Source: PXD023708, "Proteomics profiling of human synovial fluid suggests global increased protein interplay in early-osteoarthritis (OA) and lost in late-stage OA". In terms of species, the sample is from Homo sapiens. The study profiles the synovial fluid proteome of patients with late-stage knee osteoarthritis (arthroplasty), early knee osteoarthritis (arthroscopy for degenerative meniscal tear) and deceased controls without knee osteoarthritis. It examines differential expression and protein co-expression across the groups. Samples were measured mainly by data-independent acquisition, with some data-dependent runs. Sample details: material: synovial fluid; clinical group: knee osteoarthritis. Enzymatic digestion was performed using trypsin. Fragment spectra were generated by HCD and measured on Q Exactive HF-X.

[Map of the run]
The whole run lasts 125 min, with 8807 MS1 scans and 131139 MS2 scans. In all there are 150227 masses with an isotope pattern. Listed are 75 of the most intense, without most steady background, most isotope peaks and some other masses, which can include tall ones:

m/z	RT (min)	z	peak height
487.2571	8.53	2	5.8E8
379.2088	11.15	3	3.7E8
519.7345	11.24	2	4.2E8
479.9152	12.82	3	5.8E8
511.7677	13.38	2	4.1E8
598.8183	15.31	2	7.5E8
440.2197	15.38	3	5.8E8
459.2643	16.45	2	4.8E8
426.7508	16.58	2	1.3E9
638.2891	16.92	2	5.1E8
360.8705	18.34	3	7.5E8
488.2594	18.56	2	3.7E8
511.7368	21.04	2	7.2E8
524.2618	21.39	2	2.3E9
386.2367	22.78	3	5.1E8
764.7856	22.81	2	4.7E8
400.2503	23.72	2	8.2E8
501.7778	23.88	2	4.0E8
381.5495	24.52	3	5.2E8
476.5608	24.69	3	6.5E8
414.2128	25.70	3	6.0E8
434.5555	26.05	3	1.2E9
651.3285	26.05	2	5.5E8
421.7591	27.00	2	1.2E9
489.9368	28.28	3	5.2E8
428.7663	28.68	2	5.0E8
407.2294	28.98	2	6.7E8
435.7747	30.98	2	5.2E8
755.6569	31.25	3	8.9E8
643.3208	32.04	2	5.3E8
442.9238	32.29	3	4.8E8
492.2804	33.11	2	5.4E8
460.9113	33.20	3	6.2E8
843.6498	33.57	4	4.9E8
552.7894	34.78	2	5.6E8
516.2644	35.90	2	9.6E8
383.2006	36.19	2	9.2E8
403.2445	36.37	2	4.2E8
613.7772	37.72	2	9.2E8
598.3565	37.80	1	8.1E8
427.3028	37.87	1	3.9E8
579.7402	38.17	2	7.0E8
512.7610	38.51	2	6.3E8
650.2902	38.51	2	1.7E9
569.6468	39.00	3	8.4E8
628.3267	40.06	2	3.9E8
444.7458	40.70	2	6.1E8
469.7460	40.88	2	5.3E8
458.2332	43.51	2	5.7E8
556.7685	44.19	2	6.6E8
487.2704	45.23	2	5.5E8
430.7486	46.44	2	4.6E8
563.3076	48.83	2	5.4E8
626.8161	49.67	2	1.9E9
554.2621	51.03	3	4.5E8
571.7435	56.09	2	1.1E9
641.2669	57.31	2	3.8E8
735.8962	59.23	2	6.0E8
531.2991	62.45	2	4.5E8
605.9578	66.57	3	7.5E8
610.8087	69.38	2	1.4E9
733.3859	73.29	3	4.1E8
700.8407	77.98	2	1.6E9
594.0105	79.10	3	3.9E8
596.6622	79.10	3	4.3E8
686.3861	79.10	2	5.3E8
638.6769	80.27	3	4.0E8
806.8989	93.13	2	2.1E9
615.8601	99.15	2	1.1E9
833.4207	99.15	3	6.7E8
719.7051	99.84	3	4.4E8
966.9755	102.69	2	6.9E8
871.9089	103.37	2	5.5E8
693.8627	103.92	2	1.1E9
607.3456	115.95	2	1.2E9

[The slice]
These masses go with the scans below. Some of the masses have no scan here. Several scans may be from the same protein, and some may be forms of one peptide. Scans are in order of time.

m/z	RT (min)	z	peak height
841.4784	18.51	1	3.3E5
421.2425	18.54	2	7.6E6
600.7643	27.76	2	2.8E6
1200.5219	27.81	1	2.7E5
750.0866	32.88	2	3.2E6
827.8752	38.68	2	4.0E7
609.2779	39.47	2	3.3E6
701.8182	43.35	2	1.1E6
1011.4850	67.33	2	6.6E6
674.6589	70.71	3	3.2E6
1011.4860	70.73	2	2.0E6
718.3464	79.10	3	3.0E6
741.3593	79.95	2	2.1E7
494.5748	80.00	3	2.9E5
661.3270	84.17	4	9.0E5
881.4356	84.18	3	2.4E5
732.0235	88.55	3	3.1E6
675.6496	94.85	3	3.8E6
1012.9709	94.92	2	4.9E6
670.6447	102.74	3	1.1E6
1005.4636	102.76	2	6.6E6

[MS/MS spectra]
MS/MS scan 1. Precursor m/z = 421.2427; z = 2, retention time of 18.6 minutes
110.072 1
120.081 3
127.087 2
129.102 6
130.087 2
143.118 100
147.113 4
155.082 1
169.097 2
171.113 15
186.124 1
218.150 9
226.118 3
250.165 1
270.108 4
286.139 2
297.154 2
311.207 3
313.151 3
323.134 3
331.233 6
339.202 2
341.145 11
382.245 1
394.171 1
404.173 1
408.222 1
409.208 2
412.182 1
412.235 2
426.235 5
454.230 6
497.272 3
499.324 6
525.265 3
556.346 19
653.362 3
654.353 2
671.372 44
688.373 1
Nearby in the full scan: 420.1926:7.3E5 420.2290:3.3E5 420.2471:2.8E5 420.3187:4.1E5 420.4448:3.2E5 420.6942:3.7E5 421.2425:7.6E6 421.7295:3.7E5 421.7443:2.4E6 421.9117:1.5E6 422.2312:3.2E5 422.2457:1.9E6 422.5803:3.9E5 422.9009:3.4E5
Ion assignments:
147.113	y1 +K
218.150	y2 +A
331.233	y3 +I
499.324	y5 +PA
250.165	y5++
556.346	y6 +G
671.372	y7 +D
171.113	b2 +GI
286.139	b3 +D
129.102	y1-H2O
130.087	y1-NH3
653.362	y7-H2O
143.118	a2
412.235	p-H2O++
127.087	int. GP-CO
155.082	int. GP
169.097	int. PA
226.118	int. GPA
270.108	int. DGP
339.202	int. GPAI
341.145	int. DGPA
Rank 1: GIDGPAIAK [99%]

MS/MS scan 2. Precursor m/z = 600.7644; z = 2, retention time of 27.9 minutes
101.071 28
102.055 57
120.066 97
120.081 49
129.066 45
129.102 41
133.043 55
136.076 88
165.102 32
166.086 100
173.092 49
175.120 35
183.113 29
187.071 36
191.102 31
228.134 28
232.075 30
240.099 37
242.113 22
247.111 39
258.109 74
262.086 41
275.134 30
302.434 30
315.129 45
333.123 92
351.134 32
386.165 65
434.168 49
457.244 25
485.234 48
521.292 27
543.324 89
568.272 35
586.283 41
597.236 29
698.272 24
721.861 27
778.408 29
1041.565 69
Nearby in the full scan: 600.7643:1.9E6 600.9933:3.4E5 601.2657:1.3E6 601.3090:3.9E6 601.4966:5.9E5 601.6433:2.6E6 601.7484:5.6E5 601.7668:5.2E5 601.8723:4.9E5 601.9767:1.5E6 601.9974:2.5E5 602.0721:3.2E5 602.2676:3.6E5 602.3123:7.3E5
Ion assignments:
120.066	y1 +T
191.102	y2 +A
351.134	y3 +C[Carbamidomethyl]
129.066	b2 +AG
258.109	b3 +E
386.165	b4 +Q
485.234	b5 +V
586.283	b6 +T
102.055	y1-H2O
173.092	y2-H2O
333.123	y3-H2O
434.168	y4-H2O
597.236	y5-H2O
240.099	b3-H2O
568.272	b6-H2O
101.071	a2
457.244	a5
187.071	int. GE
228.134	int. QV
232.075	int. C[Carbamidomethyl]A
262.086	int. TC[Carbamidomethyl]
315.129	int. GEQ
133.043	Imm-C(cam)
136.076	Imm-Y
Rank 1: AGEQVTYTC[Carbamidomethyl]AT [99%]

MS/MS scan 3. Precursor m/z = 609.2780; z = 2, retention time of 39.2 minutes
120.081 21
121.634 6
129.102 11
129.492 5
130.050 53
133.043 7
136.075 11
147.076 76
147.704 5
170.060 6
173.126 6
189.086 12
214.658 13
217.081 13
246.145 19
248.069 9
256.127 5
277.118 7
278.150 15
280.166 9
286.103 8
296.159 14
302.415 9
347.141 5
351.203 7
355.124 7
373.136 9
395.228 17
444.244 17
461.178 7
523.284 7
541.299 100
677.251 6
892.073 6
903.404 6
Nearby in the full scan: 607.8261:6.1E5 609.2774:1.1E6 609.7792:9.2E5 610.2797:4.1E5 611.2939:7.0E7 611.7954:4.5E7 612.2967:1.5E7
Ion assignments:
147.076	y1 +Q
246.145	y2 +V
444.244	y4 +PT
541.299	y5 +P
217.081	b2 +DT
677.251	b6
130.050	y1-NH3
523.284	y5-H2O
286.103	b3-H2O
189.086	a2
248.069	int. SC[Carbamidomethyl]
278.150	int. PPT-H2O
296.159	int. PPT
395.228	int. PPTV
461.178	int. SC[Carbamidomethyl]VN
133.043	Imm-C(cam)
Rank 1: DTSC[Carbamidomethyl]VNPPTVQ [99%]

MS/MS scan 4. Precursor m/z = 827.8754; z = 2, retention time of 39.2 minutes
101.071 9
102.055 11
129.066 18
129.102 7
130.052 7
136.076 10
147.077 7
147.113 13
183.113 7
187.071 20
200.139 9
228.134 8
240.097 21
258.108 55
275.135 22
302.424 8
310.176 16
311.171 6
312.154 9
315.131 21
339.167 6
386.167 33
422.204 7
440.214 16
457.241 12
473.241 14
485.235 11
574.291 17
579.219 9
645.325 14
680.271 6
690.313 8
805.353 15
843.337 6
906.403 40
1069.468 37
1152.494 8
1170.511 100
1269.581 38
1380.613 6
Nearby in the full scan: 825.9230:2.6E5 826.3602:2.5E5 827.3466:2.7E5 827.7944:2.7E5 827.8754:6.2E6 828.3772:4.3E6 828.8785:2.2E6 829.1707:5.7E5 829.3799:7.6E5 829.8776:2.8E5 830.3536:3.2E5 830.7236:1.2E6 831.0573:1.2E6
Compared with scan 2, this peptide measures about 454.22 Da heavier. Shared peaks include scan 2's b2, b3, b4 and b5. Moved by the same mass: scan 2's y1 to 574.291 (y4 here), y2 to 645.325 (y5 here), y3 to 805.353 (y6 here).
Ion assignments:
147.113	y1 +K
310.176	y2 +Y
473.241	y3 +Y
574.291	y4 +T
645.325	y5 +A
805.353	y6 +C[Carbamidomethyl]
906.403	y7 +T
1069.468	y8 +Y
1170.511	y9 +T
1269.581	y10 +V
129.066	b2 +AG
258.108	b3 +E
386.167	b4 +Q
485.235	b5 +V
129.102	y1-H2O
1152.494	y9-H2O
1380.613	y11-NH3
690.313	y11-H2O++
240.097	b3-H2O
101.071	a2
457.241	a5
187.071	int. GE
200.139	int. QV-CO
228.134	int. QV
315.131	int. GEQ
102.055	Imm-E
136.076	Imm-Y
Rank 1: AGEQVTYTC[Carbamidomethyl]ATYYK [99%]

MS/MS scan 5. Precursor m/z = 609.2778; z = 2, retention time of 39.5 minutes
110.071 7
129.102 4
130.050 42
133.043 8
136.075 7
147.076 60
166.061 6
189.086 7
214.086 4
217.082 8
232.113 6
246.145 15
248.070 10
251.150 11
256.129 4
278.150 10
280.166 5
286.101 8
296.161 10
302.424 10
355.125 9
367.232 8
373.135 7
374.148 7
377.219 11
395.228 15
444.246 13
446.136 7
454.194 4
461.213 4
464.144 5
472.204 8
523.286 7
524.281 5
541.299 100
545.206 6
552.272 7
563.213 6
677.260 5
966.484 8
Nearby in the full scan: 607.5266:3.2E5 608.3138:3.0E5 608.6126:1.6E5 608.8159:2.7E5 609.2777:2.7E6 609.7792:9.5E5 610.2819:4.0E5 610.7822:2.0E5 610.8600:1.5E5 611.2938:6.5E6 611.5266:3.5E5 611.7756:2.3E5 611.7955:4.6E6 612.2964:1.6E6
The same precursor as scan 3 and at about the same time. Recurring here: that scan's b2, b6, y1, y2, y4 and y5.
Ion assignments:
147.076	y1 +Q
246.145	y2 +V
444.246	y4 +PT
541.299	y5 +P
217.082	b2 +DT
464.144	b4 +SC[Carbamidomethyl]
563.213	b5 +V
677.260	b6 +N
130.050	y1-NH3
523.286	y5-H2O
286.101	b3-H2O
446.136	b4-H2O
545.206	b5-H2O
189.086	a2
248.070	int. SC[Carbamidomethyl]
278.150	int. PPT-H2O
296.161	int. PPT
374.148	int. C[Carbamidomethyl]VN
395.228	int. PPTV
133.043	Imm-C(cam)
Rank 1: DTSC[Carbamidomethyl]VNPPTVQ [99%]

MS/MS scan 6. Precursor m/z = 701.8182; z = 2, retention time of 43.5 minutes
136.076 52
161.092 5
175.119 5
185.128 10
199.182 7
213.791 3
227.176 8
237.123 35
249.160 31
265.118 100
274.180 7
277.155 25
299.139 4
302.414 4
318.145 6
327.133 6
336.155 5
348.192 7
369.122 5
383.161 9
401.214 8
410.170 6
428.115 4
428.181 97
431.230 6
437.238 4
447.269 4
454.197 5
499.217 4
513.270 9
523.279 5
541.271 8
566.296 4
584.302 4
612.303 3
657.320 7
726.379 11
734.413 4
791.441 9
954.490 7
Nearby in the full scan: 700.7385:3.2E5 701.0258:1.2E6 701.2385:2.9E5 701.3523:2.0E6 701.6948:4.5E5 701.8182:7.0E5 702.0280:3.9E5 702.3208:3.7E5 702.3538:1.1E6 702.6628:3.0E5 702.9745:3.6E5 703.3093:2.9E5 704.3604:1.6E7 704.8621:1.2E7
Ion assignments:
431.230	y4
726.379	y7 +PPT
612.303	y6-NH3
Rank 1: DTSC[Carbamidomethyl]VNPPTVQNA [55%]

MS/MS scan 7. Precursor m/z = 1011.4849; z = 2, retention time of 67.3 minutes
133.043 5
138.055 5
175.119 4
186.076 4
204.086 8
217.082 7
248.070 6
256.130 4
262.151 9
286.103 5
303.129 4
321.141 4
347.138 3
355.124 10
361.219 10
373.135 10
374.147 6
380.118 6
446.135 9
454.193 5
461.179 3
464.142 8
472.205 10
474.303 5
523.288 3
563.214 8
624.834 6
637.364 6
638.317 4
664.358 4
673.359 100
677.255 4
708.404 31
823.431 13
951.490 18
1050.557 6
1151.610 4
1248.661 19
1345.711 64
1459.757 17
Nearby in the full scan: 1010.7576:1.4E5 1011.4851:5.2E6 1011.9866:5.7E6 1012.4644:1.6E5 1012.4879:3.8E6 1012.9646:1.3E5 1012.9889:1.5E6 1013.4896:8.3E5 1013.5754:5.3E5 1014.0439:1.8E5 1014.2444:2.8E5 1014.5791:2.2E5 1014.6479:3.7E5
Compared with scan 3, the neutral mass is about 804.41 Da heavier. The peaks in common include scan 3's b2 and b6. Moved by the same mass: scan 3's y1 to 951.490 (y8 here), y2 to 1050.557 (y9 here), y4 to 1248.661 (y11 here), y5 to 1345.711 (y12 here).
Ion assignments:
175.119	y1 +R
262.151	y2 +S
361.219	y3 +V
474.303	y4 +I
637.364	y5 +Y
708.404	y6 +A
823.431	y7 +N[Deamidated]
951.490	y8 +Q
1050.557	y9 +V
1151.610	y10 +T
1248.661	y11 +P
624.834	y11++
1345.711	y12 +P
673.359	y12++
1459.757	y13 +N
217.082	b2 +DT
464.142	b4 +SC[Carbamidomethyl]
563.214	b5 +V
677.255	b6 +N
664.358	y12-H2O++
286.103	b3-H2O
446.135	b4-H2O
248.070	int. SC[Carbamidomethyl]
347.138	int. SC[Carbamidomethyl]V
374.147	int. C[Carbamidomethyl]VN
461.179	int. SC[Carbamidomethyl]VN
523.288	int. PPTVQ
638.317	int. PPTVQN[Deamidated]
133.043	Imm-C(cam)
Rank 1: DTSC[Carbamidomethyl]VNPPTVQN[Deamidated]AYIVSR [99%]

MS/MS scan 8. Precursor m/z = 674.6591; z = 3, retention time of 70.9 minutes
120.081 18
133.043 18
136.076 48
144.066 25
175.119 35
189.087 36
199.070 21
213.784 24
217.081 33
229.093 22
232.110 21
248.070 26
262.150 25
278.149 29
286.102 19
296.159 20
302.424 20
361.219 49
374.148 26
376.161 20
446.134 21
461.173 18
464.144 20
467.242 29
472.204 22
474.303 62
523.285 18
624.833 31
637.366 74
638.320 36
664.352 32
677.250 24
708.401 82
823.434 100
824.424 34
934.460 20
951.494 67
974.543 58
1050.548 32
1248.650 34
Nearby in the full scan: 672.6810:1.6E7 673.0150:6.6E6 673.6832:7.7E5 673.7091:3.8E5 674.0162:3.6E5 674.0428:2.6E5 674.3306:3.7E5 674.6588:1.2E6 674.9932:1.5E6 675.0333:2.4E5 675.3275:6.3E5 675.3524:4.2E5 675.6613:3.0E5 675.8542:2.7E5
Same neutral mass as scan 7, in a different charge state, but 4 min later. The peaks in common include that scan's y4, y5, y6, y7, y8, y9, y11 and y11++.
Ion assignments:
175.119	y1 +R
262.150	y2 +S
361.219	y3 +V
474.303	y4 +I
637.366	y5 +Y
708.401	y6 +A
823.434	y7 +N[Deamidated]
951.494	y8 +Q
1050.548	y9 +V
1248.650	y11 +PT
624.833	y11++
217.081	b2 +DT
464.144	b4 +SC[Carbamidomethyl]
677.250	b6 +VN
934.460	y8-NH3
467.242	y8-H2O++
664.352	y12-H2O++
199.070	b2-H2O
286.102	b3-H2O
446.134	b4-H2O
189.087	a2
248.070	int. SC[Carbamidomethyl]
278.149	int. PPT-H2O
296.159	int. PPT
374.148	int. C[Carbamidomethyl]VN
523.285	int. PPTVQ
133.043	Imm-C(cam)
136.076	Imm-Y
Rank 1: DTSC[Carbamidomethyl]VNPPTVQN[Deamidated]AYIVSR [99%]

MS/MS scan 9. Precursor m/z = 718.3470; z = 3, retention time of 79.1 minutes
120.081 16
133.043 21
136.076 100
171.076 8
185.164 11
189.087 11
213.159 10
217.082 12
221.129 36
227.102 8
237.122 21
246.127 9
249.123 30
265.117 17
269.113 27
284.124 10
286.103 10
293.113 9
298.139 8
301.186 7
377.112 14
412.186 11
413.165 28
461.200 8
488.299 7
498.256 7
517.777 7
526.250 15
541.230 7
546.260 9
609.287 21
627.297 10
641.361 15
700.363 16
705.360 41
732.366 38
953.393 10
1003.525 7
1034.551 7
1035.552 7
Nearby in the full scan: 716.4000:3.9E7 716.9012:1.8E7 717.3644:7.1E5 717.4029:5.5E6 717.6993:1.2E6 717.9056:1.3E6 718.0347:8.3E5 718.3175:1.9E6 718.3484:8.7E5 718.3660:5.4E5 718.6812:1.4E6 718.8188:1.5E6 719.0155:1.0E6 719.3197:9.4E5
Ion assignments:
705.360	y6
1003.525	y9 +NAI
732.366	y13++
217.082	b2 +TD
377.112	b3 +C[Carbamidomethyl]
641.361	y6-CH4SO
700.363	y13-CH4SO++
189.087	a2
461.200	int. PSFE
120.081	Imm-F
133.043	Imm-C(cam)
Rank 1: TDC[Carbamidomethyl]LSLPSFENAIPM[Oxidation]GEKK [90%]

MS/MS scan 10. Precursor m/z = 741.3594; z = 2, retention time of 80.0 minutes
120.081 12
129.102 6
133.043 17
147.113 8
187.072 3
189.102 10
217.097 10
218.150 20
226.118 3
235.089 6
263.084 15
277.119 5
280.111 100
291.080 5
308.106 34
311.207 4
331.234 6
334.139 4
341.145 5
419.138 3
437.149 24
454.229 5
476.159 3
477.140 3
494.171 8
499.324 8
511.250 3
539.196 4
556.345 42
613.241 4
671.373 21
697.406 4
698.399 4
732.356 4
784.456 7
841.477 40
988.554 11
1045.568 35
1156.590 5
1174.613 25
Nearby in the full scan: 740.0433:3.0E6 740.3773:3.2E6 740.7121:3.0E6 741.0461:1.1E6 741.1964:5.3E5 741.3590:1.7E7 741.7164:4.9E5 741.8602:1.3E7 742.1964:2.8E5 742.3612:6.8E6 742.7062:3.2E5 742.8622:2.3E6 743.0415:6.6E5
Compared with scan 1, the neutral mass is about 640.23 Da heavier. The peaks in common include scan 1's y1, y2, y3, y5, y6 and y7.
Ion assignments:
147.113	y1 +K
218.150	y2 +A
331.234	y3 +I
499.324	y5 +PA
556.345	y6 +G
671.373	y7 +D
784.456	y8 +I
841.477	y9 +G
988.554	y10 +F
1045.568	y11 +G
1174.613	y12 +E
308.106	b2 +C[Carbamidomethyl]F
437.149	b3 +E
494.171	b4 +G
129.102	y1-H2O
1156.590	y12-H2O
419.138	b3-H2O
476.159	b4-H2O
133.043	a1
280.111	a2
732.356	p-H2O++
187.072	int. EG
226.118	int. GPA
277.119	int. FE
334.139	int. FEG
341.145	int. DGPA
120.081	Imm-F
Rank 1: C[Carbamidomethyl]FEGFGIDGPAIAK [99%]

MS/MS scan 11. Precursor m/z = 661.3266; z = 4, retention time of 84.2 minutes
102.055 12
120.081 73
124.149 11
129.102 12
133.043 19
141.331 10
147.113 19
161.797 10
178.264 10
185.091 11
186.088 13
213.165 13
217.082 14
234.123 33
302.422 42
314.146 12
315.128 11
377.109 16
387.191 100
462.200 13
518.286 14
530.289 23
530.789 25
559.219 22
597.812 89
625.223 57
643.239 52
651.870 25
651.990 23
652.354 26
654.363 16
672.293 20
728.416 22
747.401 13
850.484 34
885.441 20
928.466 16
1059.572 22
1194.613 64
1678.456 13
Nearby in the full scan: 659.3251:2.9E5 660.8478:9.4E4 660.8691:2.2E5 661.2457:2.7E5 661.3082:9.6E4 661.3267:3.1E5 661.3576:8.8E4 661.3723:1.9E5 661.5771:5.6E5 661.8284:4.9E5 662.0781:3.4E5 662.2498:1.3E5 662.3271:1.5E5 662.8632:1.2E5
Relative to scan 9, the neutral mass is about 489.26 Da heavier. The peaks in common include that scan's b2 and b3. Shifted by that mass: that scan's y6 to 1194.613 (y10 here).
Ion assignments:
147.113	y1 +K
1194.613	y10
597.812	y10++
654.363	y11++ +I
928.466	y16++
217.082	b2 +TD
377.109	b3 +C[Carbamidomethyl]
129.102	y1-H2O
559.219	b5-H2O
672.293	b6-H2O
315.128	int. ENA
462.200	int. FENA
102.055	Imm-E
120.081	Imm-F
133.043	Imm-C(cam)
Rank 1: TDC[Carbamidomethyl]LSLPSFENAIPMGEKKDVYK [90%]

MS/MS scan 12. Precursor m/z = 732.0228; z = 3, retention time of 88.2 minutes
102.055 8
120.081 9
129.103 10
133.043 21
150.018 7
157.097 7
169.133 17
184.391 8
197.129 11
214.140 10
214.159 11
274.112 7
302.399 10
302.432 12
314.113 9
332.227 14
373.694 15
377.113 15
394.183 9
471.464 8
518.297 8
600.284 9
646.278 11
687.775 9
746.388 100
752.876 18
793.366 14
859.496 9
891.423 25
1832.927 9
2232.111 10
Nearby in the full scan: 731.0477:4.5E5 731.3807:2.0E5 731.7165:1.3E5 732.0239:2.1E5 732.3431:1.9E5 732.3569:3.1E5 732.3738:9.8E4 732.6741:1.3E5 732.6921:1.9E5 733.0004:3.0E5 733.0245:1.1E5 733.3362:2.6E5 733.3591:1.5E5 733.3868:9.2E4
Ion assignments:
332.227	y2 +K[Carbamidomethyl]K
518.297	y4 +GE
746.388	y6 +PM
373.694	y6++
752.876	y13++
377.113	b3 +TDC[Carbamidomethyl]
129.103	y1-H2O
600.284	int. PMGEK[Carbamidomethyl]
102.055	Imm-E
120.081	Imm-F
133.043	Imm-C(cam)
Rank 1: TDC[Carbamidomethyl]LSLPSFENAIPMGEK[Carbamidomethyl]K [40%]

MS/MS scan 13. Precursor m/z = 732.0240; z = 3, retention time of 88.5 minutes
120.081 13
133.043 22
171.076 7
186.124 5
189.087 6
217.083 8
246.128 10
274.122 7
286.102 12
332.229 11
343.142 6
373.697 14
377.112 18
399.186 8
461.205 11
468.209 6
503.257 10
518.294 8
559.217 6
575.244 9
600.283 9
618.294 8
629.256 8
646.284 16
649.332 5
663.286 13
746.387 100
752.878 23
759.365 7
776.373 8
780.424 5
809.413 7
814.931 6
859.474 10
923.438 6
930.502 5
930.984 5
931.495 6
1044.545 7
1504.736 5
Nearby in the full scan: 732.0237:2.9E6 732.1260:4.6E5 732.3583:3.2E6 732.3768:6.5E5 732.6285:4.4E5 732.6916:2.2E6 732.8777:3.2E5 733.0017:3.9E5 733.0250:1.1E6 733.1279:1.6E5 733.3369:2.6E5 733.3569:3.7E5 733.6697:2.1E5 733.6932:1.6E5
Relative to scan 9, the neutral mass is about 41.03 Da heavier. Recurring here: that scan's b2 and b3. Shifted by that mass, divided by the ion's charge: that scan's y6 to 746.387, y9 to 1044.545, y13++ to 752.878.
Ion assignments:
332.229	y2 +K[Carbamidomethyl]K
518.294	y4 +GE
649.332	y5 +M
746.387	y6 +P
373.697	y6++
859.474	y7 +I
930.502	y8 +A
1044.545	y9 +N
1504.736	y13
752.878	y13++
809.413	y14++ +L
217.083	b2 +TD
377.112	b3 +C[Carbamidomethyl]
559.217	b5-H2O
189.087	a2
246.128	int. C[Carbamidomethyl]L-CO
274.122	int. C[Carbamidomethyl]L
461.205	int. PSFE
575.244	int. PSFEN
600.283	int. PMGEK[Carbamidomethyl]
646.284	int. PSFENA
120.081	Imm-F
133.043	Imm-C(cam)
Rank 1: TDC[Carbamidomethyl]LSLPSFENAIPMGEK[Carbamidomethyl]K [55%]; alternatively TDC[Carbamidomethyl]LSLPSFENAIPMGEKK[Carbamidomethyl] [15%]
The doubt is over which residue is modified.

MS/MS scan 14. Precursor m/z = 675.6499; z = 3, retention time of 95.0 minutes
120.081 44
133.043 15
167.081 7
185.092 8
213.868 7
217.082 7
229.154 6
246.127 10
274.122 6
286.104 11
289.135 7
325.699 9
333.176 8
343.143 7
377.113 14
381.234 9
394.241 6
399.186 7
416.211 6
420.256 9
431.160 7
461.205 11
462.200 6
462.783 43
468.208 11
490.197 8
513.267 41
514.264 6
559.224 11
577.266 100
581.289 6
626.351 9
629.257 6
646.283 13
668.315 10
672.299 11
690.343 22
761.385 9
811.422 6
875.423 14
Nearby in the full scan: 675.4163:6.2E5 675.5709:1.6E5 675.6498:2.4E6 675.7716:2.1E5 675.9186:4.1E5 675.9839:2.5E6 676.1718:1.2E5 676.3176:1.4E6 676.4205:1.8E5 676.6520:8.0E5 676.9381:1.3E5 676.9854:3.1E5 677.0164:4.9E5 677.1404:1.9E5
Compared with scan 9, the neutral mass is about 128.09 Da lighter. Recurring here: scan 9's b2 and b3. Moved by the same mass, divided by the ion's charge: scan 9's y6 to 577.266 (y5 here), y9 to 875.423 (y8 here), y13++ to 668.315 (y12++ here).
Ion assignments:
333.176	y3 +GEK
577.266	y5 +PM[Oxidation]
289.135	y5++
690.343	y6 +I
761.385	y7 +A
875.423	y8 +N
668.315	y12++
217.082	b2 +TD
377.113	b3 +C[Carbamidomethyl]
490.197	b4 +L
416.211	y4-CH4SO
462.200	y4-H2O
513.267	y5-CH4SO
626.351	y6-CH4SO
559.224	b5-H2O
672.299	b6-H2O
167.081	int. PS-H2O
185.092	int. PS
246.127	int. C[Carbamidomethyl]L-CO
274.122	int. C[Carbamidomethyl]L
431.160	int. PM[Oxidation]GE
461.205	int. PSFE
646.283	int. PSFENA
120.081	Imm-F
133.043	Imm-C(cam)
Rank 1: TDC[Carbamidomethyl]LSLPSFENAIPM[Oxidation]GEK [99%]

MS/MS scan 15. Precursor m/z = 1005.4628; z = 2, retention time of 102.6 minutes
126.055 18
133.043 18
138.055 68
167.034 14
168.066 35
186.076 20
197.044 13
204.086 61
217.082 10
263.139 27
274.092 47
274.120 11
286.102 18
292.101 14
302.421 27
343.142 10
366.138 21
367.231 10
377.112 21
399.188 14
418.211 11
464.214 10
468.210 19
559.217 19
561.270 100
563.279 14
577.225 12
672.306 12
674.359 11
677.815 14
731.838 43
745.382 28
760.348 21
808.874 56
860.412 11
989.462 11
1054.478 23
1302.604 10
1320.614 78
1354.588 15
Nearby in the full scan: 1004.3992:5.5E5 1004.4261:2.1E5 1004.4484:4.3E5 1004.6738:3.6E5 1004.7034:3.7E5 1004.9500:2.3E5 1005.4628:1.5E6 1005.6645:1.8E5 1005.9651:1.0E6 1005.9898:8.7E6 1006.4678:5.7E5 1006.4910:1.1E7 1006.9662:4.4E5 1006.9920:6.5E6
Relative to scan 14, this peptide measures about 15.02 Da lighter. The peaks in common include that scan's b2 and b3. Moved by the same mass: scan 14's y8 to 860.412.
Ion assignments:
464.214	y4
561.270	y5 +P
674.359	y6 +I
745.382	y7 +A
860.412	y8 +N[Deamidated]
989.462	y9 +E
1320.614	y12 +PSF
217.082	b2 +TD
377.112	b3 +C[Carbamidomethyl]
577.225	b5 +LS
1302.604	y12-H2O
559.217	b5-H2O
672.306	b6-H2O
133.043	Imm-C(cam)
Rank 1: TDC[Carbamidomethyl]LSLPSFEN[Deamidated]AIPMGEK [99%]

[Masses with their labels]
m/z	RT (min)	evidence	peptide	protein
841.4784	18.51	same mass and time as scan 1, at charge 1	GIDGPAIAK	CFH
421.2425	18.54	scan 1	GIDGPAIAK	CFH
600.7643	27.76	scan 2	AGEQVTYTC[Carbamidomethyl]AT	CFH
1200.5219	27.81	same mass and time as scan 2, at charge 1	AGEQVTYTC[Carbamidomethyl]AT	CFH
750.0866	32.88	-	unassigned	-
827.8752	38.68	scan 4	AGEQVTYTC[Carbamidomethyl]ATYYK	CFH
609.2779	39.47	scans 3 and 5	DTSC[Carbamidomethyl]VNPPTVQ	CFH (or a close relative)
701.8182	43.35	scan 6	DTSC[Carbamidomethyl]VNPPTVQNA (uncertain)	CFH (or a close relative), if the peptide is right
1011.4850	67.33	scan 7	DTSC[Carbamidomethyl]VNPPTVQN[Deamidated]AYIVSR	CFH
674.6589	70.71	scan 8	DTSC[Carbamidomethyl]VNPPTVQN[Deamidated]AYIVSR	CFH
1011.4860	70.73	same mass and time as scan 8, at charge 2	DTSC[Carbamidomethyl]VNPPTVQN[Deamidated]AYIVSR	CFH
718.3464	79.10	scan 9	TDC[Carbamidomethyl]LSLPSFENAIPM[Oxidation]GEKK	CFH
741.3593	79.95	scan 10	C[Carbamidomethyl]FEGFGIDGPAIAK	CFH
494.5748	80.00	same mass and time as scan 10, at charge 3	C[Carbamidomethyl]FEGFGIDGPAIAK	CFH
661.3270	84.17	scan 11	TDC[Carbamidomethyl]LSLPSFENAIPMGEKKDVYK	CFH
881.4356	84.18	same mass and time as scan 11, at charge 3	TDC[Carbamidomethyl]LSLPSFENAIPMGEKKDVYK	CFH
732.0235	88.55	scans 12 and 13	TDC[Carbamidomethyl]LSLPSFENAIPMGEK[Carbamidomethyl]K (uncertain)	CFH, if the peptide is right
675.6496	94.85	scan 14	TDC[Carbamidomethyl]LSLPSFENAIPM[Oxidation]GEK	CFH
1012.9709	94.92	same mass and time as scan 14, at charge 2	TDC[Carbamidomethyl]LSLPSFENAIPM[Oxidation]GEK	CFH
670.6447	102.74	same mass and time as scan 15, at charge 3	TDC[Carbamidomethyl]LSLPSFEN[Deamidated]AIPMGEK	CFH
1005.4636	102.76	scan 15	TDC[Carbamidomethyl]LSLPSFEN[Deamidated]AIPMGEK	CFH

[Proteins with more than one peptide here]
- Scans 1, 2, 3, 4, 5, 7, 8, 9, 10, 11, 14 and 15: 9 peptides of Complement factor H (CFH, P08603). These scans cover residues 959-972, 987-1023 and 1045-1062 of its 1231 residues. 1 of the peptides could also come from a close relative. Scans 6, 12 and 13 may belong here too.